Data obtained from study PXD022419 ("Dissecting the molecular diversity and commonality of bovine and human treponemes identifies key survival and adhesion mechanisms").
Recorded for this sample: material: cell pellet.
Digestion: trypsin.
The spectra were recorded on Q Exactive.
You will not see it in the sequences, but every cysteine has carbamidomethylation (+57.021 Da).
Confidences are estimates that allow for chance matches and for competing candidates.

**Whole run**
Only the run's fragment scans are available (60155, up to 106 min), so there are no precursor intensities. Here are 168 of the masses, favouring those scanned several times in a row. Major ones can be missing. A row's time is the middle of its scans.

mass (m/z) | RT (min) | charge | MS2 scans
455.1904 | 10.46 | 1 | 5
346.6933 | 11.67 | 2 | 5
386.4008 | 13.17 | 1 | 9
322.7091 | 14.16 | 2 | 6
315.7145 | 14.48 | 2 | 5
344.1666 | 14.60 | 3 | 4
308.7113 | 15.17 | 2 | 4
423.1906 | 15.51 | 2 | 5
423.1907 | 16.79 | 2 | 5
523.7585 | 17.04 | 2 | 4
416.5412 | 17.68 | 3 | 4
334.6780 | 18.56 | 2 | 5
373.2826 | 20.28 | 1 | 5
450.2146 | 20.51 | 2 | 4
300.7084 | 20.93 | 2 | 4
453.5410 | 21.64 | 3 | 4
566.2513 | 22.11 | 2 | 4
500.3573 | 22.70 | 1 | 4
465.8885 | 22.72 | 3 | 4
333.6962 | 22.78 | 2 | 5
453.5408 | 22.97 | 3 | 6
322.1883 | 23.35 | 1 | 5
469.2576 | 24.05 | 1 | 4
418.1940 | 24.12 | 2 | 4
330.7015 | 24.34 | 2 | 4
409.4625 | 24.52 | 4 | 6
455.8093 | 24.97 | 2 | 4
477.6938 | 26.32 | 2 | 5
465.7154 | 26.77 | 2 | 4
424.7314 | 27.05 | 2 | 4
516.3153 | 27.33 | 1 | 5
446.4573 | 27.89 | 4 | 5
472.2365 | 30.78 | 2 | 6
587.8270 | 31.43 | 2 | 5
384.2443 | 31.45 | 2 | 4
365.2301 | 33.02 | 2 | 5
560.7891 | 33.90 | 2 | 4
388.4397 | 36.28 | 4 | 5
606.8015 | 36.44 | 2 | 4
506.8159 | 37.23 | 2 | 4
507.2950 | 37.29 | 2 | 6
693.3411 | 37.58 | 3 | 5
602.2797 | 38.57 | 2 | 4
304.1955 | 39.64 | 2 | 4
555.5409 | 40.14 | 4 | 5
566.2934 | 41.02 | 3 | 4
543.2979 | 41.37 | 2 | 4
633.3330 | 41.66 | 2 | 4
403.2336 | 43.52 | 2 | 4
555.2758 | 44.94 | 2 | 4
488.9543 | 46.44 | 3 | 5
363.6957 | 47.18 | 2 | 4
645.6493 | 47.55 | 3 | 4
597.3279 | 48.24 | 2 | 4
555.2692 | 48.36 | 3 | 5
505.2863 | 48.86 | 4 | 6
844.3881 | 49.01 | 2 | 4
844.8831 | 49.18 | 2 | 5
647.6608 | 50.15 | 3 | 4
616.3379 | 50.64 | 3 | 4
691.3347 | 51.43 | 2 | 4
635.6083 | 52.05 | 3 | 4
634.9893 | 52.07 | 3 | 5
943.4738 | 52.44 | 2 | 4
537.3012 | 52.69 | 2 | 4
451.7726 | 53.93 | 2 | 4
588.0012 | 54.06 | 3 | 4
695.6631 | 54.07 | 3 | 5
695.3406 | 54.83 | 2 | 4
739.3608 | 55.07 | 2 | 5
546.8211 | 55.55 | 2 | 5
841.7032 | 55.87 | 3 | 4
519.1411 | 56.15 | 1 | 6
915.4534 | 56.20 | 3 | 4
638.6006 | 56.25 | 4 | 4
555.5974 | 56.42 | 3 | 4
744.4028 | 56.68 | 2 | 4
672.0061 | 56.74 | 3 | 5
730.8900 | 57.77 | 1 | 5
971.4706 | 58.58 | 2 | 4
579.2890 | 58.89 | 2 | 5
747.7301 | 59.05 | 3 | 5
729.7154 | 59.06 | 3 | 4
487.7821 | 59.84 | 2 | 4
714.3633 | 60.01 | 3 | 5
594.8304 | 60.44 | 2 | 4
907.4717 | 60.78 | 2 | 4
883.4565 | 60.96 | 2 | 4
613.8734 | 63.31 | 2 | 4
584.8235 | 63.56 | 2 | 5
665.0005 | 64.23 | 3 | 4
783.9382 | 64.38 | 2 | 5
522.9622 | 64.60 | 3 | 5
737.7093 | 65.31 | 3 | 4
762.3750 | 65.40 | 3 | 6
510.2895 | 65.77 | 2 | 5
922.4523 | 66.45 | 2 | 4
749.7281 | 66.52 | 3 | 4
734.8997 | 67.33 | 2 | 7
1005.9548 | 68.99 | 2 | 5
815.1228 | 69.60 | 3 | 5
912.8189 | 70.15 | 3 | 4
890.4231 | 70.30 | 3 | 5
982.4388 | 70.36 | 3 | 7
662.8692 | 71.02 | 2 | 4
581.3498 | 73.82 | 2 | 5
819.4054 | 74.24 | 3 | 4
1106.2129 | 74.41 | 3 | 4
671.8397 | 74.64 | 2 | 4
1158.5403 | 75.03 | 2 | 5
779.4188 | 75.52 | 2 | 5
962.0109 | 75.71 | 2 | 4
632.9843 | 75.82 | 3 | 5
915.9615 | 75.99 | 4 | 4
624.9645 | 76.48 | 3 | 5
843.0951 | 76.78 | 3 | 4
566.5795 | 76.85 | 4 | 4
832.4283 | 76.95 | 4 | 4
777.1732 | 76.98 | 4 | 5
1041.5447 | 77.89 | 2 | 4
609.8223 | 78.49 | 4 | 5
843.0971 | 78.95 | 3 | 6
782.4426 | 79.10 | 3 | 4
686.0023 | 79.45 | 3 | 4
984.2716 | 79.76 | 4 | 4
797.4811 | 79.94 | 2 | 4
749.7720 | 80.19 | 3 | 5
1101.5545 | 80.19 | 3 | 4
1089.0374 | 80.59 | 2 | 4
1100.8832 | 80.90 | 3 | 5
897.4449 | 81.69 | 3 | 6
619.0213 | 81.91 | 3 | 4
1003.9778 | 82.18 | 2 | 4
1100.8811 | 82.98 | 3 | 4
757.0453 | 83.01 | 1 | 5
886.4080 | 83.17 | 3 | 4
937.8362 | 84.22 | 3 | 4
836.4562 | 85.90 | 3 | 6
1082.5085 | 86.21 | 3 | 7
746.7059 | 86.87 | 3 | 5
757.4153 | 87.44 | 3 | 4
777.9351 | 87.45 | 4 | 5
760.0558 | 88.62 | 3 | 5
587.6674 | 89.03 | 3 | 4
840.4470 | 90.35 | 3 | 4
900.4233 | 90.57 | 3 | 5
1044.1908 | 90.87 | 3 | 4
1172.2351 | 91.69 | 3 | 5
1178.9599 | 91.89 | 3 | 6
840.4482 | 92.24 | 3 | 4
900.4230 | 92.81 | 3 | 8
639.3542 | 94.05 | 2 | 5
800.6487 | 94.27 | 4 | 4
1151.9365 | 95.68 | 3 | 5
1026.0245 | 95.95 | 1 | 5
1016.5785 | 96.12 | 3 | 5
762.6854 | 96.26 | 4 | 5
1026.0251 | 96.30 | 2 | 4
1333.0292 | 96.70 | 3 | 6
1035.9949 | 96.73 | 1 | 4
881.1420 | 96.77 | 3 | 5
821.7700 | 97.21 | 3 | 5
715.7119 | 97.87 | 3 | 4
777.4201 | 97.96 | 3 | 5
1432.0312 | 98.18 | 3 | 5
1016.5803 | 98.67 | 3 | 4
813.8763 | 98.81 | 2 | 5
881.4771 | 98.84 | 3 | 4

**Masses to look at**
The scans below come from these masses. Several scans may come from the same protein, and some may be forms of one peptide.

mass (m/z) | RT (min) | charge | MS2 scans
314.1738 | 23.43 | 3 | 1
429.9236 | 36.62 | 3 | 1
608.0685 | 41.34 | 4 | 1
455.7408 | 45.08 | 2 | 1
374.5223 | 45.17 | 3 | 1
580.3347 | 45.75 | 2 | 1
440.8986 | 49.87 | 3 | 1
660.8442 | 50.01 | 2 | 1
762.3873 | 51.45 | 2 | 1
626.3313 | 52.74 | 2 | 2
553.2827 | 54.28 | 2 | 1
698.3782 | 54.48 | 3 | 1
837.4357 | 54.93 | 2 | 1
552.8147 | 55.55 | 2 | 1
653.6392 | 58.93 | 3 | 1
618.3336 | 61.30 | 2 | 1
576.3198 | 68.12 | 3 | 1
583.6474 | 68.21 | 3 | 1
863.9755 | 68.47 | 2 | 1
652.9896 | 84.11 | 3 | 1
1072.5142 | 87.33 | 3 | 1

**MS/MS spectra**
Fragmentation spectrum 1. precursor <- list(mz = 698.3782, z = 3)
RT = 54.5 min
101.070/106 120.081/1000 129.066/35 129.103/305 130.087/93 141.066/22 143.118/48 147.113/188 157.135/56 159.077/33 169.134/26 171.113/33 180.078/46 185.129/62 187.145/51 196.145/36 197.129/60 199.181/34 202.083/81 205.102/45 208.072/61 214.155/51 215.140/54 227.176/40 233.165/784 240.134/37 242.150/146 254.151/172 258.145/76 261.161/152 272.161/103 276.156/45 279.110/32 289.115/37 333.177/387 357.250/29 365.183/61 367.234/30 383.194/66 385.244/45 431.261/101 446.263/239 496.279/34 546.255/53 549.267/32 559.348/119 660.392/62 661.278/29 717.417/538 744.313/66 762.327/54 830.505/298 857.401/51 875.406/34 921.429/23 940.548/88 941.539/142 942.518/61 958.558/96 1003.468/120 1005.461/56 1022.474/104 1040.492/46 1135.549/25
ID: FISNSKEDTIQLGTLIGEK (prob. 0.99)
Source protein: tRNA threonylcarbamoyladenosine biosynthesis protein TsaE (tsaE, A0A0B7GSJ9, Treponema phagedenis)
Peaks accounted for: immonium F = 120.081 | a2 = 233.165 | y7 = 717.417 | y3 = 333.177 | y1-H2O = 129.103 | y8 = 830.505 | y4 = 446.263 | y1 = 147.113 | internal LGT-H2O = 254.151 | b2 = 261.161 | internal IQ = 242.150 | y9-NH3 = 941.539 | y5 = 559.348 | immonium Q = 101.070 | b9 = 1022.474 | internal LGT = 272.161 | y9 = 958.558 | y1-NH3 = 130.087 | y9-H2O = 940.548 | internal SN = 202.083 | y2-H2O = 258.145 | y6 = 660.392 | internal TI-H2O = 197.129 | b9-NH3 = 1005.461 | internal TI = 215.140 | internal IQ-CO = 214.155 | internal TI-CO = 187.145 | internal LG-CO = 143.118 | internal LGTL = 385.244 | y2 = 276.156 | internal LI = 227.176 | internal SNS = 289.115 | internal LI-CO = 199.181 | internal GT = 159.077 | internal LG = 171.113 | b5 = 549.267 | b8 = 921.429 | internal GT-H2O = 141.066

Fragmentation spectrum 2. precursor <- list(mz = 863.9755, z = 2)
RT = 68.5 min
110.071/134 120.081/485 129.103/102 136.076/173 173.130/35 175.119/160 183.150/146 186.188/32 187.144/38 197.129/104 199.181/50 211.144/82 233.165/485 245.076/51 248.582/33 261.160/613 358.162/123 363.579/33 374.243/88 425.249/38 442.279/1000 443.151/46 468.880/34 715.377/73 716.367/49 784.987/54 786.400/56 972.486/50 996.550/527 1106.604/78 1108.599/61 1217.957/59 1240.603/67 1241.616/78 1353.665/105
ID: LFILDEPLAGTDPVAR (prob. 0.99)
Source protein: ABC transporter ATP-binding protein (FUT82_10525, A0A0B7GYV7, Treponema phagedenis)
Peaks accounted for: y4 = 442.279 | b2 = 261.160 | y10 = 996.550 | immonium F = 120.081 | a2 = 233.165 | y1 = 175.119 | internal PL-CO = 183.150 | internal LDE = 358.162 | internal PV = 197.129 | b3 = 374.243 | internal PL = 211.144 | y12 iso1 = 1241.616 | y7 = 715.377 | y12 = 1240.603 | y8 = 786.400 | internal DE = 245.076 | y4-NH3 = 425.249

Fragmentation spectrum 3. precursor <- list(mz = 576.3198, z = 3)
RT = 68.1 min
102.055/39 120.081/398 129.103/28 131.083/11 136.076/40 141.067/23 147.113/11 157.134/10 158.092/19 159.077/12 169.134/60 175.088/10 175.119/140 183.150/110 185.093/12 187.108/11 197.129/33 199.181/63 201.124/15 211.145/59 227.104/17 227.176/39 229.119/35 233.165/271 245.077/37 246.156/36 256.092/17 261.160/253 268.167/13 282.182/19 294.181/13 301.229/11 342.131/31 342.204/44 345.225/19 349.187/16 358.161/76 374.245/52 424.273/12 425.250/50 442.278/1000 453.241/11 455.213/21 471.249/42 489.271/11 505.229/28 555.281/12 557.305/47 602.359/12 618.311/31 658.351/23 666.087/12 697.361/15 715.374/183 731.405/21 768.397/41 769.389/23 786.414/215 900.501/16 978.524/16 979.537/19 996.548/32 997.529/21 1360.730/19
The same neutral mass as scan 2, in a different charge state and at about the same time. The peaks in common include scan 2's b2, b3, y1, y4, y7, y8 and y10.
ID: LFILDEPLAGTDPVAR (prob. 0.99)
Source protein: ABC transporter ATP-binding protein (FUT82_10525, A0A0B7GYV7, Treponema phagedenis)
Peaks accounted for: y4 = 442.278 | immonium F = 120.081 | a2 = 233.165 | b2 = 261.160 | y8 = 786.414 | y7 = 715.374 | y1 = 175.119 | internal PL-CO = 183.150 | internal LDE = 358.161 | internal IL-CO = 199.181 | internal PV-CO = 169.134 | internal PL = 211.145 | b3 = 374.245 | y4-NH3 = 425.250 | y5 = 557.305 | internal ILD = 342.204 | internal ILDE = 471.249 | y8-H2O = 768.397 | immonium E = 102.055 | internal IL = 227.176 | internal DE = 245.077 | y2 = 246.156 | internal LD = 229.119 | internal PV = 197.129 | y10 = 996.548 | internal DEP = 342.131 | y8-NH3 = 769.389 | y6 = 658.351 | internal GT-H2O = 141.067 | internal LDEP = 455.213 | b6 = 731.405 | internal PLA = 282.182 | y3 = 345.225 | y1-NH3 = 158.092 | internal EP = 227.104 | y7-H2O++ = 349.187 | internal LD-CO = 201.124 | y7-H2O = 697.361 | internal PVA = 268.167 | internal GT = 159.077 | b5 = 602.359 | internal PLAGTD = 555.281 | internal FILD = 489.271 | internal GT-CO = 131.083

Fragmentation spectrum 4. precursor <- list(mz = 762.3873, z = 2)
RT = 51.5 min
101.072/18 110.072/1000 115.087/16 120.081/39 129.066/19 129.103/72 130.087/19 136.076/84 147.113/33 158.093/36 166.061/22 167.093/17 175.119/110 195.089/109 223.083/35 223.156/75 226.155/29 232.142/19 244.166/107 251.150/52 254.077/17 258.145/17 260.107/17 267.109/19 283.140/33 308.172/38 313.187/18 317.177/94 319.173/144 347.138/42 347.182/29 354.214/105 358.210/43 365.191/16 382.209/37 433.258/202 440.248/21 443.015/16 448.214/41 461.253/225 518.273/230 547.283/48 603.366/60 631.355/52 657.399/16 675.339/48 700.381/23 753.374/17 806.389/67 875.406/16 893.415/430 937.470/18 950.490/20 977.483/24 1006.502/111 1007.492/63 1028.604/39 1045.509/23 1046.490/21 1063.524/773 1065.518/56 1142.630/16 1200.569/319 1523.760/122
ID: [-17.0265]-QVLHGISMQVESGR (prob. 0.99)
Source protein: ABC transporter ATP-binding protein (FUT82_10525, A0A0B7GYV7, Treponema phagedenis)
Peaks accounted for: immonium H = 110.072 | y10 = 1063.524 | y8 = 893.415 | y11 = 1200.569 | b5 = 518.273 | b4 = 461.253 | a4 = 433.258 | y3 = 319.173 | precursor = 1523.760 | y9 = 1006.502 | y1 = 175.119 | internal HG = 195.089 | internal LH-CO = 223.156 | y7 = 806.389 | a6 = 603.366 | internal LH = 251.150 | b6 = 631.355 | y5 = 547.283 | y6 = 675.339 | internal SMQ = 347.138 | y4 = 448.214 | internal LHG = 308.172 | y1-NH3 = 158.093 | b9 = 977.483 | y10-H2O = 1045.509 | b7-H2O = 700.381 | y10-NH3 = 1046.490 | y2 = 232.142 | immonium Q = 101.072 | internal MQ = 260.107 | internal GIS = 258.145 | precursor-H2O++ = 753.374 | internal HG-CO = 167.093 | y8-H2O = 875.406

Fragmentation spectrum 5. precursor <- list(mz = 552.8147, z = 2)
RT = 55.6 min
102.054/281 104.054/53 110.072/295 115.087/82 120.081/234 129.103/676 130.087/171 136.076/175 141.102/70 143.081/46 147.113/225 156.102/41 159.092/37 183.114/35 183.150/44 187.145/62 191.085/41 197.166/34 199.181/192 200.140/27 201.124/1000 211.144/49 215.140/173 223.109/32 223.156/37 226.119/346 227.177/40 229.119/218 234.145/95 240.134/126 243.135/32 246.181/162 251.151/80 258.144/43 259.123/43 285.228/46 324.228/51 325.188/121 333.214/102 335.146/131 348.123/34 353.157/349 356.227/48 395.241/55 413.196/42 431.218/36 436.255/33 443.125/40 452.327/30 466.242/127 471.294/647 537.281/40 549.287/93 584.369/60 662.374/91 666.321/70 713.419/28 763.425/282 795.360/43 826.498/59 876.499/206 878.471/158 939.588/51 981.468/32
ID: DILTLTDVSK (prob. 0.99)
Source protein: Uncharacterized ABC transporter ATP-binding protein YvrO (yvrO, A0A0B7GVA6, Treponema phagedenis)
Peaks accounted for: a2 = 201.124 | y1-H2O = 129.103 | y7 = 763.425 | y1 = 147.113 | b2 = 229.119 | y8 = 876.499 | y1-NH3 = 130.087 | y3 = 333.214 | y2 = 234.145 | y5 = 549.287 | y6 = 662.374 | y4-NH3 = 431.218

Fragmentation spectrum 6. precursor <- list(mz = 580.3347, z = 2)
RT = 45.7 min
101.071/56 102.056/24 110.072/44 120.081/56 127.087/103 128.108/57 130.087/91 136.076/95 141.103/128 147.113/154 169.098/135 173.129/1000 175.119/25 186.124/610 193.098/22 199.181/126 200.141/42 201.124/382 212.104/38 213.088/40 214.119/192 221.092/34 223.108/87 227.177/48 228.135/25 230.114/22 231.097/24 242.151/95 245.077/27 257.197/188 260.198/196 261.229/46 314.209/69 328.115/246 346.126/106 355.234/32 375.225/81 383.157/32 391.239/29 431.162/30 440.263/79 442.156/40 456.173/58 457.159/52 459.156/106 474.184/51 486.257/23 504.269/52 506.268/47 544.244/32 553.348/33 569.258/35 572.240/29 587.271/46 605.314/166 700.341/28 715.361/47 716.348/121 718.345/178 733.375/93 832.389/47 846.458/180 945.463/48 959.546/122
ID: SIILQTEDLK (prob. 0.99)
Source protein: ABC transporter ATP-binding protein (FUT82_10525, A0A0B7GYV7, Treponema phagedenis)
Peaks accounted for: a2 = 173.129 | b2 = 201.124 | internal TED-H2O = 328.115 | y2 = 260.198 | y7 = 846.458 | y5 = 605.314 | y1 = 147.113 | internal II-CO = 199.181 | y8 = 959.546 | y6-NH3 = 716.348 | internal TED = 346.126 | internal LQ = 242.151 | y6 = 733.375 | y1-NH3 = 130.087 | y3 = 375.225 | b3 = 314.209 | immonium Q = 101.071 | y4 = 504.269 | internal QTED = 474.184 | internal II = 227.177 | y6-H2O = 715.361 | internal TE-H2O = 213.088 | internal QT-H2O = 212.104 | internal ILQ = 355.234 | internal ED = 245.077 | internal TE = 231.097 | immonium E = 102.056 | y4-H2O = 486.257 | internal QT = 230.114
Apparently also in the isolation window: NVINPDDMIK/2 at m/z 579.80, with b2 = 214.119 | y3 = 391.239 | y4 = 506.268 | y6 = 718.345 | y7 = 832.389

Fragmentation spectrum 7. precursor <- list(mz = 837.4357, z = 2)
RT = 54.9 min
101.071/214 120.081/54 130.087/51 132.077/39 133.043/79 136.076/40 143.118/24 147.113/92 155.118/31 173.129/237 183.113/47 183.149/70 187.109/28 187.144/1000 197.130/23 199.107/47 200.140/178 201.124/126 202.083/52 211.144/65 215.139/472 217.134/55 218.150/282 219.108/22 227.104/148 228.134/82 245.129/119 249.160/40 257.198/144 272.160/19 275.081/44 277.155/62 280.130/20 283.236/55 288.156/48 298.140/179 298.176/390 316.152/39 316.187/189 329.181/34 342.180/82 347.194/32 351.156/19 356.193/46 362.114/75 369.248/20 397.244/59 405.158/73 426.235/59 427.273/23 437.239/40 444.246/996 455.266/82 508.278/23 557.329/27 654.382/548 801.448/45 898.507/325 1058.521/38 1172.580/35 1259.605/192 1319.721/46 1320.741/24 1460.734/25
ID: TITVSNCPFPLPEAK (prob. 0.99)
Source protein: tRNA threonylcarbamoyladenosine biosynthesis protein TsaE (tsaE, A0A0B7GSJ9, Treponema phagedenis)
Peaks accounted for: a2 = 187.144 | y4 = 444.246 | y6 = 654.382 | b2 = 215.139 | b3-H2O = 298.176 | y8 = 898.507 | y2 = 218.150 | y11 = 1259.605 | b3 = 316.187 | internal PEA = 298.140 | y2-H2O = 200.140 | internal PE = 227.104 | y2-NH3 = 201.124 | internal PF = 245.129 | y1 = 147.113 | internal PFP = 342.180 | internal PFPL = 455.266 | immonium C(cam) = 133.043 | internal SNC = 362.114 | internal CPF = 405.158 | internal PL-CO = 183.149 | internal PL = 211.144 | y4-H2O = 426.235 | b4-H2O = 397.244 | internal PF-CO = 217.134 | immonium F = 120.081 | internal SN = 202.083 | y1-NH3 = 130.087 | internal TVS = 288.156 | internal PE-CO = 199.107 | y7 = 801.448 | internal NC = 275.081 | internal PLPE = 437.239 | y9 = 1058.521 | y10 = 1172.580 | y3-H2O = 329.181 | y3 = 347.194 | internal VS = 187.109 | y5 = 557.329 | internal PLPEA = 508.278 | b2-H2O = 197.130 | internal PEA-H2O = 280.130

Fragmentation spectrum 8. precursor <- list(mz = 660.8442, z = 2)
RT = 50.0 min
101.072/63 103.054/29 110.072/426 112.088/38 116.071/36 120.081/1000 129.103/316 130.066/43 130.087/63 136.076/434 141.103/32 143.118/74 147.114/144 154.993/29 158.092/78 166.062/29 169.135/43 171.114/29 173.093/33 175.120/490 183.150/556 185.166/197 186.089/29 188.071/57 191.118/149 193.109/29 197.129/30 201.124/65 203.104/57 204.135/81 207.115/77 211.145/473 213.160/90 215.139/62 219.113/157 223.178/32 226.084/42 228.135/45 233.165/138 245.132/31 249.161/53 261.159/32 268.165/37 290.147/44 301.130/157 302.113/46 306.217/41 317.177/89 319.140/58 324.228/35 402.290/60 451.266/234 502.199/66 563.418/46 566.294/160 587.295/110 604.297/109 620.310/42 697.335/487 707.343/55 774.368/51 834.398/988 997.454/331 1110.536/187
ID: LPLYHMDIYR (prob. 0.99)
Source protein: tRNA threonylcarbamoyladenosine biosynthesis protein TsaE (tsaE, A0A0B7GSJ9, Treponema phagedenis)
Peaks accounted for: y6 = 834.398 | a2 = 183.150 | y1 = 175.120 | y5 = 697.335 | b2 = 211.145 | immonium Y = 136.076 | immonium H = 110.072 | y7 = 997.454 | y3 = 451.266 | y8 = 1110.536 | y4 = 566.294 | internal YH = 301.130 | y9++ = 604.297 | y1-NH3 = 158.092 | b3-H2O = 306.217 | immonium R-NH3 = 112.088 | b3 = 324.228

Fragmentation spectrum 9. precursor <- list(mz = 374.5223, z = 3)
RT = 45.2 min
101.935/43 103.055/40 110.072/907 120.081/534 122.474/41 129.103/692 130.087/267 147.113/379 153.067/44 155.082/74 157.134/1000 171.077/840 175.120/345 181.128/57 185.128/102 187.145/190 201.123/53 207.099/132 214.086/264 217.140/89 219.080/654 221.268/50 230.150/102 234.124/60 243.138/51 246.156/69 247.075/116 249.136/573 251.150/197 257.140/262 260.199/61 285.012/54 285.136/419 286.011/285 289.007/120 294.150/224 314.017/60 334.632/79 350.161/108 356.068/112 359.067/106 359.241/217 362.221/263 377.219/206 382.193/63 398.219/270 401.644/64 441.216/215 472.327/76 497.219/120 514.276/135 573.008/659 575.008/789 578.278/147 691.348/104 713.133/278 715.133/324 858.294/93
ID: ALDMLHFM[+15.9949]K (prob. 0.99)
Source protein: ABC transporter ATP-binding protein (FUT82_10525, A0A0B7GYV7, Treponema phagedenis)
Peaks accounted for: a2 = 157.134 | immonium H = 110.072 | y1-H2O = 129.103 | immonium F = 120.081 | y1 = 147.113 | internal LHF = 398.219 | y1-NH3 = 130.087 | y2 = 294.150 | y3 = 441.216 | y3-CH4SO = 377.219 | y4 = 578.278 | y4-CH4SO = 514.276 | internal DMLH = 497.219 | y5 = 691.348 | y2-CH4SO = 230.150 | b2 = 185.128 | internal MLH = 382.193

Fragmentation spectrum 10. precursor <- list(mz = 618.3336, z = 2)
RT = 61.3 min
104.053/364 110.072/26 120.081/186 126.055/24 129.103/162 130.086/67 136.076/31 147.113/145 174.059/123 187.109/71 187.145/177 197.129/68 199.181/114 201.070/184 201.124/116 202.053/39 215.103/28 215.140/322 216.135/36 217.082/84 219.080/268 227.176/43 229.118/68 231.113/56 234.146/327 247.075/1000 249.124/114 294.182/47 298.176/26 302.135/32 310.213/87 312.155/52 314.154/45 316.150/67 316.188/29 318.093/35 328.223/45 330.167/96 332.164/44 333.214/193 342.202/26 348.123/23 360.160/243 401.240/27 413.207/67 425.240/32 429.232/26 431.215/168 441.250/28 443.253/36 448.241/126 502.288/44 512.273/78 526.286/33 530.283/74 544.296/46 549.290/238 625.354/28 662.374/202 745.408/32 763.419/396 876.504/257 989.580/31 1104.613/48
Compared with scan 5, the neutral mass is about 131.04 Da heavier. Shared peaks include scan 5's y1, y2, y3, y5, y6, y7 and y8. Moved by the same mass: that scan's b2 to 360.160 (b3 here).
ID: MDILTLTDVSK (prob. 0.99)
Source protein: Uncharacterized ABC transporter ATP-binding protein YvrO (yvrO, A0A0B7GVA6, Treponema phagedenis)
Peaks accounted for: b2 = 247.075 | y7 = 763.419 | immonium M = 104.053 | y2 = 234.146 | internal LT = 215.140 | a2 = 219.080 | y8 = 876.504 | b3 = 360.160 | y5 = 549.290 | y6 = 662.374 | y3 = 333.214 | internal LT-CO = 187.145 | y4-NH3 = 431.215 | y1-H2O = 129.103 | y1 = 147.113 | y4 = 448.241 | internal DI-CO = 201.124 | internal IL-CO = 199.181 | internal LTD = 330.167 | internal ILT-H2O = 310.213 | internal TD = 217.082 | internal VS = 187.109 | internal DI = 229.118 | internal LT-H2O = 197.129 | y1-NH3 = 130.086 | internal TDV = 316.150 | internal LTD-H2O = 312.155 | y10 = 1104.613 | y10-NH3++ = 544.296 | internal ILT = 328.223 | a3 = 332.164 | internal IL = 227.176 | internal DILT = 443.253 | y2-H2O = 216.135 | y7-H2O = 745.408 | internal DVS = 302.135 | y3-NH3 = 316.188 | internal DV = 215.103 | internal DIL = 342.202 | internal LTDV = 429.232

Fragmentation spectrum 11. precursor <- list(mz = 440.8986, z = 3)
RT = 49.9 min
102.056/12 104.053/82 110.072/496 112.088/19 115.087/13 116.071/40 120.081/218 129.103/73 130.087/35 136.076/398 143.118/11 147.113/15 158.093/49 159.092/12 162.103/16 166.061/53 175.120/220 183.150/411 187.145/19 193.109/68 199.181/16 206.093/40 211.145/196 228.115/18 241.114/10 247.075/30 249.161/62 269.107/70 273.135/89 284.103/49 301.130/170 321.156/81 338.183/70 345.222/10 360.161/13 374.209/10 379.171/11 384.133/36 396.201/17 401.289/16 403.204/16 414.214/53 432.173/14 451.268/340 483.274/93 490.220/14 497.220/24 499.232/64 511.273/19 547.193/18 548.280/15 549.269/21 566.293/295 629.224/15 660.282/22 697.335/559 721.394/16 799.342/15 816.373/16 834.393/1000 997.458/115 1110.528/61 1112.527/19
The same neutral mass as scan 8, in a different charge state and at about the same time. Recurring here: that scan's b2, y1, y3, y4, y5, y6 and y7.
ID: LPLYHMDIYR (prob. 0.99)
Source protein: tRNA threonylcarbamoyladenosine biosynthesis protein TsaE (tsaE, A0A0B7GSJ9, Treponema phagedenis)
Peaks accounted for: y6 = 834.393 | y5 = 697.335 | immonium H = 110.072 | a2 = 183.150 | immonium Y = 136.076 | y3 = 451.268 | y4 = 566.293 | y1 = 175.120 | b2 = 211.145 | internal YH = 301.130 | y7 = 997.458 | internal YH-CO = 273.135 | immonium M = 104.053 | y2-NH3 = 321.156 | y2 = 338.183 | internal HM = 269.107 | y7++ = 499.232 | internal LYH = 414.214 | y1-NH3 = 158.093 | internal HMD = 384.133 | internal MD = 247.075 | internal HMDI = 497.220 | y4-NH3 = 549.269 | immonium R-NH3 = 112.088 | y9+++ = 403.204 | y4-H2O = 548.280 | internal YHM = 432.173 | internal MDI = 360.161 | internal PLY = 374.209 | internal HM-CO = 241.114

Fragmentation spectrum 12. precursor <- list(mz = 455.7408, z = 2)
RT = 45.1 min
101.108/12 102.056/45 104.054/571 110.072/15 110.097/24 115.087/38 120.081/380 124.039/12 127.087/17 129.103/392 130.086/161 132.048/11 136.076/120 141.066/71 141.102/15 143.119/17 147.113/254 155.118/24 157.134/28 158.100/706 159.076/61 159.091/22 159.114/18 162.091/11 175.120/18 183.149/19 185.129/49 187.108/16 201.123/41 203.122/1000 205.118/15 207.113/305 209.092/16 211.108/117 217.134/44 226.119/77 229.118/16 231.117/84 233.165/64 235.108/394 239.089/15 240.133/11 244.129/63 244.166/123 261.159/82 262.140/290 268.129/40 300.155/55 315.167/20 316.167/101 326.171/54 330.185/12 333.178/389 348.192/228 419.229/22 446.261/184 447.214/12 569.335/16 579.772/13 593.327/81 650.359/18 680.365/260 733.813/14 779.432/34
ID: MVSFLADK (prob. 0.99)
Source protein: ABC transporter ATP-binding protein (FUT82_10525, A0A0B7GYV7, Treponema phagedenis)
Peaks accounted for: a2 = 203.122 | immonium M = 104.054 | internal SF = 235.108 | y1-H2O = 129.103 | y3 = 333.178 | immonium F = 120.081 | internal SF-CO = 207.113 | y2 = 262.140 | y6 = 680.365 | y1 = 147.113 | internal SFL = 348.192 | y4 = 446.261 | y1-NH3 = 130.086 | b2 = 231.117 | internal FL = 261.159 | y5 = 593.327 | internal FL-CO = 233.165 | y2-H2O = 244.129 | internal LAD = 300.155 | internal LA = 185.129 | y7 = 779.432 | internal LA-CO = 157.134 | internal SFLA = 419.229 | y3-H2O = 315.167 | internal VS-CO = 159.114 | internal VS = 187.108 | immonium K = 101.108 | internal SFL-H2O = 330.185

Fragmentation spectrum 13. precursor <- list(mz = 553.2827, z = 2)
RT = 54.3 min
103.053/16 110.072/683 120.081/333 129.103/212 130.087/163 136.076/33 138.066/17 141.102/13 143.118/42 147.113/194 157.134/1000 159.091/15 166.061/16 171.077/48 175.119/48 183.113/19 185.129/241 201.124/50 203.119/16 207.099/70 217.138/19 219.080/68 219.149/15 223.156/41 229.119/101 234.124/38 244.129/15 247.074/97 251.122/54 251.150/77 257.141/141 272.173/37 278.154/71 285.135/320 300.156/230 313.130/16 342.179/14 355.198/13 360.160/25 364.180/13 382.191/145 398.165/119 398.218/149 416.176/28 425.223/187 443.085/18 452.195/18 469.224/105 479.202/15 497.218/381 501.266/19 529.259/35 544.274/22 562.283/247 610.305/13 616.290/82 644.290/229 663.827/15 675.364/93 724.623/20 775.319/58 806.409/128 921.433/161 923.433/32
Against scan 9, this peptide measures about 15.99 Da lighter. Recurring here: that scan's b2 and y1. Moved by the same mass: scan 9's y2 to 278.154, y3 to 425.223, y4 to 562.283, y5 to 675.364.
ID: ALDMLHFMK (prob. 0.99)
Source protein: ABC transporter ATP-binding protein (FUT82_10525, A0A0B7GYV7, Treponema phagedenis)
Peaks accounted for: a2 = 157.134 | immonium H = 110.072 | internal DMLH = 497.218 | immonium F = 120.081 | internal HF = 285.135 | y4 = 562.283 | b2 = 185.129 | b3 = 300.156 | y1-H2O = 129.103 | y1 = 147.113 | y3 = 425.223 | y1-NH3 = 130.087 | y7 = 921.433 | internal LHF = 398.218 | internal MLH = 382.191 | internal HF-CO = 257.141 | y6 = 806.409 | internal LD = 229.119 | internal DM = 247.074 | y5 = 675.364 | internal LH = 251.150 | y2 = 278.154 | internal DM-CO = 219.080 | internal LD-CO = 201.124 | internal LH-CO = 223.156 | internal MLHF = 529.259 | internal HFM = 416.176 | internal LDM = 360.160 | y4-H2O = 544.274

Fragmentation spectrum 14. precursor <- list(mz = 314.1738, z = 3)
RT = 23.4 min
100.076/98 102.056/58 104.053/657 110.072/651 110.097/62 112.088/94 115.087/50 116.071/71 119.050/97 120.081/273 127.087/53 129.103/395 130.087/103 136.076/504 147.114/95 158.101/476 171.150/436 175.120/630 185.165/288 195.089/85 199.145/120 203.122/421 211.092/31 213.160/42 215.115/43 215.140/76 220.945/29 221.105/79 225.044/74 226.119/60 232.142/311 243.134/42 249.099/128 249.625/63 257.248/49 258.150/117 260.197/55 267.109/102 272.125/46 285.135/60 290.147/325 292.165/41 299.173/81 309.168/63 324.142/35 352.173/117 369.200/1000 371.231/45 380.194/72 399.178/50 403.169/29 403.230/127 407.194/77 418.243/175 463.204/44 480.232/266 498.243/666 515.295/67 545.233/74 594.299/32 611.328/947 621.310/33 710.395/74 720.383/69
ID: MVVLEHGR (prob. 0.99)
Source protein: Uncharacterized ABC transporter ATP-binding protein YvrO (yvrO, A0A0B7GVA6, Treponema phagedenis)
Peaks accounted for: y3 = 369.200 | y5 = 611.328 | y4 = 498.243 | immonium M = 104.053 | immonium H = 110.072 | y1 = 175.120 | internal VV-CO = 171.150 | a2 = 203.122 | y2 = 232.142 | internal VL-CO = 185.165 | y4-H2O = 480.232 | internal EH-H2O = 249.099 | internal VV = 199.145 | y3-NH3 = 352.173 | internal EH = 267.109 | immonium R-NH3 = 112.088 | internal HG = 195.089 | internal LE-CO = 215.140 | y6 = 710.395 | internal LEH = 380.194 | y4++ = 249.625 | immonium E = 102.056 | y2-NH3 = 215.115 | internal LE = 243.134 | internal VL = 213.160 | y5-NH3 = 594.299

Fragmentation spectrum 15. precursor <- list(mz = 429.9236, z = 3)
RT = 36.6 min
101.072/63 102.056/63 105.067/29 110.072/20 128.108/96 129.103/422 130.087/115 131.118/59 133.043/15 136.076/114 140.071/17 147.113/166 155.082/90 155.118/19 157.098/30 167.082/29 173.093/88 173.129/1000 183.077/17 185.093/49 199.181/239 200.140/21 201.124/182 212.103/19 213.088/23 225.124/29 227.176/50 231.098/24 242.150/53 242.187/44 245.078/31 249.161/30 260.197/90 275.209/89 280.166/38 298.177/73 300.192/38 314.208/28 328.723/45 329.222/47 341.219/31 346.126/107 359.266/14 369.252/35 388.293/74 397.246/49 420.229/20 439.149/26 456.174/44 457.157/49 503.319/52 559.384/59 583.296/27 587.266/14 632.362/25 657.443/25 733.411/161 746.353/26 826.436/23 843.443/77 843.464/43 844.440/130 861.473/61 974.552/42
Against scan 6, this peptide measures about 128.09 Da heavier. Shared peaks include that scan's b2, b3 and y1. Moved by the same mass: that scan's y2 to 388.293 (y3 here), y3 to 503.319 (y4 here), y4 to 632.362 (y5 here), y5 to 733.411 (y6 here), y6 to 861.473 (y7 here).
ID: SIILQTEDLKK (prob. 0.99)
Source protein: ABC transporter ATP-binding protein (FUT82_10525, A0A0B7GYV7, Treponema phagedenis)
Peaks accounted for: a2 = 173.129 | y1-H2O = 129.103 | internal II-CO = 199.181 | b2 = 201.124 | y1 = 147.113 | y6 = 733.411 | y7-NH3 = 844.440 | y1-NH3 = 130.087 | internal TED = 346.126 | y2 = 275.209 | y3 = 388.293 | immonium Q = 101.072 | immonium E = 102.056 | y7 = 861.473 | internal LQ = 242.150 | y4 = 503.319 | internal II = 227.176 | internal LK = 242.187 | y7-H2O = 843.464 | y8 = 974.552 | internal ED = 245.078 | b3 = 314.208 | y5 = 632.362 | internal TE = 231.098 | internal TE-H2O = 213.088

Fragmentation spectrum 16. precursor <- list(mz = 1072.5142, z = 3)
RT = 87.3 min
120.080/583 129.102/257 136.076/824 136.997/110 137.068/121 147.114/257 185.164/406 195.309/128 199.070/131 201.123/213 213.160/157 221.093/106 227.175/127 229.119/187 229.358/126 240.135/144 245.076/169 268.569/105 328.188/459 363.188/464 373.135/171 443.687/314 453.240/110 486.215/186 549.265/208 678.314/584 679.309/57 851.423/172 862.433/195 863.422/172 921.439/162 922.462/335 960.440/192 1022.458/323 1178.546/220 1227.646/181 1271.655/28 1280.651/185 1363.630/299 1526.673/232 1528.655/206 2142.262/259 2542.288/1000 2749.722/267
ID: LDSTEDFIGIGAEDLLYGQGVCAIEWSEK (prob. 0.90)
Source protein: tRNA threonylcarbamoyladenosine biosynthesis protein TsaE (tsaE, A0A0B7GSJ9, Treponema phagedenis)
Peaks accounted for: immonium Y = 136.076 | y5 = 678.314 | immonium F = 120.080 | y3 = 363.188 | y8 = 1022.458 | y12 = 1363.630 | y1-H2O = 129.102 | y1 = 147.114 | y13 = 1526.673 | y10 = 1178.546 | a2 = 201.123 | y4 = 549.265 | y7 = 862.433 | b9-H2O = 960.440 | b2 = 229.119 | internal GAED = 373.135 | internal ED = 245.076 | internal LL = 227.175 | internal YG = 221.093

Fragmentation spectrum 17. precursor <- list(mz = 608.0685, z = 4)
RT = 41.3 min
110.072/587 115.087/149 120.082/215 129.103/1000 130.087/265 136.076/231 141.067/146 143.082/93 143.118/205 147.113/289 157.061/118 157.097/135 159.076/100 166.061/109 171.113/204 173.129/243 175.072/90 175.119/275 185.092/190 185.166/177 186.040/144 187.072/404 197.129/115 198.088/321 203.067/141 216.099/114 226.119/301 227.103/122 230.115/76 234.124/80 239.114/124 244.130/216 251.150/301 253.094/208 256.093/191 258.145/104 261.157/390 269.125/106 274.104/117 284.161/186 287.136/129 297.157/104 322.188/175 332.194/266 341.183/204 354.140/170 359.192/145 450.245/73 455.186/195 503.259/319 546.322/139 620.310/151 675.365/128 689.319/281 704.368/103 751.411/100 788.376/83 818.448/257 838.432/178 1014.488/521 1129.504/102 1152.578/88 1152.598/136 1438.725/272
ID: LHAAGSTIIVVTHDPEVADQAER (prob. 0.90)
Source protein: Uncharacterized ABC transporter ATP-binding protein YvrO (yvrO, A0A0B7GVA6, Treponema phagedenis)
Peaks accounted for: immonium H = 110.072 | y9 = 1014.488 | internal AGS-H2O = 198.088 | y4 = 503.259 | b2 = 251.150 | y6 = 689.319 | y1 = 175.119 | b3 = 322.188 | internal THD = 354.140 | b7-H2O = 620.310 | internal GSTI = 359.192 | y2-NH3 = 287.136 | internal AGS = 216.099 | y10 = 1129.504 | b8 = 751.411 | b5 = 450.245

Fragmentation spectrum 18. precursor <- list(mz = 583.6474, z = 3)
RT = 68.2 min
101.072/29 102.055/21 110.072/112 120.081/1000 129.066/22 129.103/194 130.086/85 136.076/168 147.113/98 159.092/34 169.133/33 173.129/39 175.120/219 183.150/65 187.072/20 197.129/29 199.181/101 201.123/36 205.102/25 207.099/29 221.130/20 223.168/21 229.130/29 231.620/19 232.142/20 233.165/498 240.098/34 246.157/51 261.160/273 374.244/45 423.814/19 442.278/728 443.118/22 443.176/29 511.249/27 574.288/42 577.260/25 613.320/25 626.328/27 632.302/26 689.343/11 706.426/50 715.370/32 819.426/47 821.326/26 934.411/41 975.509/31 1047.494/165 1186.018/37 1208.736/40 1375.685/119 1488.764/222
ID: LFILDEPLAGTDPVAR + a sodium ion in place of a proton (+21.982 Da) (site open) (prob. 0.40); or something else (prob. 0.60)
Source protein: ABC transporter ATP-binding protein (FUT82_10525, A0A0B7GYV7, Treponema phagedenis), if the peptide is right
Peaks accounted for: immonium F = 120.081 | y4 = 442.278 | a2 = 233.165 | b2 = 261.160 | y14 = 1488.764 | y1 = 175.120 | y13 = 1375.685 | y2 = 246.157 | b3 = 374.244 | y11++ = 574.288 | internal PV-CO = 169.133 | y7 = 715.370 | internal PV = 197.129 | y2-NH3 = 229.130 | internal AG-CO = 101.072 | internal AG = 129.066

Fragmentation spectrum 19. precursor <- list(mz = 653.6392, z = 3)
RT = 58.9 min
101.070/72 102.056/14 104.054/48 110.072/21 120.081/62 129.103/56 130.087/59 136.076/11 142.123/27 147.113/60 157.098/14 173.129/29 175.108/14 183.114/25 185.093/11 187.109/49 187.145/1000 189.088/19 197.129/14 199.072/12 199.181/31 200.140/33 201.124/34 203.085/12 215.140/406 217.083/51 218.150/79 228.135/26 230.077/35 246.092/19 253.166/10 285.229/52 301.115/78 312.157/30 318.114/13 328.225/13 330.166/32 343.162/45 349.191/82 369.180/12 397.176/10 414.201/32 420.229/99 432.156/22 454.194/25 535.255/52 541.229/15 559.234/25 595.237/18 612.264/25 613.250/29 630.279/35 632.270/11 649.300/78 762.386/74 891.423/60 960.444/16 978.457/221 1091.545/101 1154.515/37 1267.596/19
ID: TTMMNIIGCMDRPSFGK (prob. 0.60); or something else (prob. 0.40)
Source protein: Uncharacterized ABC transporter ATP-binding protein YvrO (yvrO, A0A0B7GVA6, Treponema phagedenis), if the peptide is right
Peaks accounted for: y4-H2O = 420.229 | immonium F = 120.081 | y1 = 147.113 | y1-NH3 = 130.087 | y1-H2O = 129.103 | y2-NH3 = 187.109 | immonium M = 104.054 | y10 = 1154.515 | y11 = 1267.596 | a2 = 175.108 | b2-H2O = 185.093
Apparently also in the isolation window: TLISELNDAMAK/2 at m/z 653.34, with b2 = 215.140 | y2 = 218.150 | b3 = 328.225 | y3 = 349.191 | y5 = 535.255 | y6 = 649.300 | y7 = 762.386 | y8 = 891.423 | y9 = 978.457 | y10 = 1091.545

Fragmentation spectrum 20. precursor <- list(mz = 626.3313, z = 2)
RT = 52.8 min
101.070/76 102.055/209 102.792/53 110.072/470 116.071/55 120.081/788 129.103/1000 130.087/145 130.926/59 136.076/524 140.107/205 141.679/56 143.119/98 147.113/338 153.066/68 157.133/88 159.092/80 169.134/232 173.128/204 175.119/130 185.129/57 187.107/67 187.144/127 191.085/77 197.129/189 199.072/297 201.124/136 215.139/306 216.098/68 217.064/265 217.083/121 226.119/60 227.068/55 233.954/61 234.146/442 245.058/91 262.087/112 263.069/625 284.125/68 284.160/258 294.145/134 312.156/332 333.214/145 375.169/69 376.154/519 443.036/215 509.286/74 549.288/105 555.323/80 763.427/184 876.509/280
Compared with scan 10, the neutral mass is about 16.00 Da heavier. The peaks in common include that scan's y1, y2, y3, y5, y7 and y8. Moved by the same mass: scan 10's b2 to 263.069, b3 to 376.154.
ID: M[+15.9949]DILTLTDVSK (prob. 0.99)
Source protein: Uncharacterized ABC transporter ATP-binding protein YvrO (yvrO, A0A0B7GVA6, Treponema phagedenis)
Peaks accounted for: y1-H2O = 129.103 | b2 = 263.069 | b3 = 376.154 | y2 = 234.146 | y1 = 147.113 | b3-CH4SO = 312.156 | b2-CH4SO = 199.072 | y8 = 876.509 | y7 = 763.427 | y1-NH3 = 130.087 | y3 = 333.214 | y5 = 549.288 | b2-H2O = 245.058

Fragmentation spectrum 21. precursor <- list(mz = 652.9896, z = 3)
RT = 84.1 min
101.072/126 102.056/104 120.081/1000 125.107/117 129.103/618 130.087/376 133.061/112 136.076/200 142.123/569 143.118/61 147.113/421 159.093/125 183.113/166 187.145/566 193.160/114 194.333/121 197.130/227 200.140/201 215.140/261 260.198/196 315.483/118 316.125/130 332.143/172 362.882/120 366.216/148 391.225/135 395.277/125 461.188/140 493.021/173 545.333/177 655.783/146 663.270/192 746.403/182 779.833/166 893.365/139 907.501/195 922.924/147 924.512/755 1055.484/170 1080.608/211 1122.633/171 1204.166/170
ID: no confident match

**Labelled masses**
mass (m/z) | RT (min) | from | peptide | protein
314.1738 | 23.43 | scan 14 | MVVLEHGR | yvrO
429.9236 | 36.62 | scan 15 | SIILQTEDLKK | ABC transporter ATP-binding protein (A0A0B7GYV7)
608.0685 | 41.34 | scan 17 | LHAAGSTIIVVTHDPEVADQAER | yvrO
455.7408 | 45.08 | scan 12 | MVSFLADK | ABC transporter ATP-binding protein (A0A0B7GYV7)
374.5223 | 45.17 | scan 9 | ALDMLHFM[+15.9949]K | ABC transporter ATP-binding protein (A0A0B7GYV7)
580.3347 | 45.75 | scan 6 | SIILQTEDLK | ABC transporter ATP-binding protein (A0A0B7GYV7)
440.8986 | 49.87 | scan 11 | LPLYHMDIYR | tsaE
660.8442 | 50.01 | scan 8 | LPLYHMDIYR | tsaE
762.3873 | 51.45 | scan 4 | [-17.0265]-QVLHGISMQVESGR | ABC transporter ATP-binding protein (A0A0B7GYV7)
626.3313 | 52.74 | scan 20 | M[+15.9949]DILTLTDVSK | yvrO
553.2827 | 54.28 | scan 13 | ALDMLHFMK | ABC transporter ATP-binding protein (A0A0B7GYV7)
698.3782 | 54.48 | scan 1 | FISNSKEDTIQLGTLIGEK | tsaE
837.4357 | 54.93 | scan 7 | TITVSNCPFPLPEAK | tsaE
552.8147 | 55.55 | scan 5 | DILTLTDVSK | yvrO
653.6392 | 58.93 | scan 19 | TTMMNIIGCMDRPSFGK (uncertain) | yvrO, if the peptide is right
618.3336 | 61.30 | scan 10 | MDILTLTDVSK | yvrO
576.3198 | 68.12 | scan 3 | LFILDEPLAGTDPVAR | ABC transporter ATP-binding protein (A0A0B7GYV7)
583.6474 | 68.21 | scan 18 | LFILDEPLAGTDPVAR and a sodium ion in place of a proton (+21.982 Da), position not fixed by the fragments (only a guess) | ABC transporter ATP-binding protein (A0A0B7GYV7), if the peptide is right
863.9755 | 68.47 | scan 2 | LFILDEPLAGTDPVAR | ABC transporter ATP-binding protein (A0A0B7GYV7)
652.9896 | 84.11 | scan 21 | unknown | -
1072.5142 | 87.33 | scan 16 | LDSTEDFIGIGAEDLLYGQGVCAIEWSEK | tsaE

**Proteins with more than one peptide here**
- Scans 1, 7, 8, 11 and 16: 4 peptides of tRNA threonylcarbamoyladenosine biosynthesis protein TsaE (tsaE, A0A0B7GSJ9, Treponema phagedenis). These scans cover residues 3-21, 70-108 and 131-145 of its 151 residues.
- Scans 2, 3, 4, 6, 9, 12, 13 and 15: 6 peptides of ABC transporter ATP-binding protein (FUT82_10525, A0A0B7GYV7, Treponema phagedenis). These scans cover residues 2-12, 18-31, 75-82, 110-118 and 148-163 of its 232 residues. Scan 18 may belong here too.
- Scans 5, 10, 14, 17 and 20: 4 peptides of Uncharacterized ABC transporter ATP-binding protein YvrO (yvrO, A0A0B7GVA6, Treponema phagedenis). These scans cover residues 1-11 and 182-212 of its 228 residues. Scan 19 may belong here too.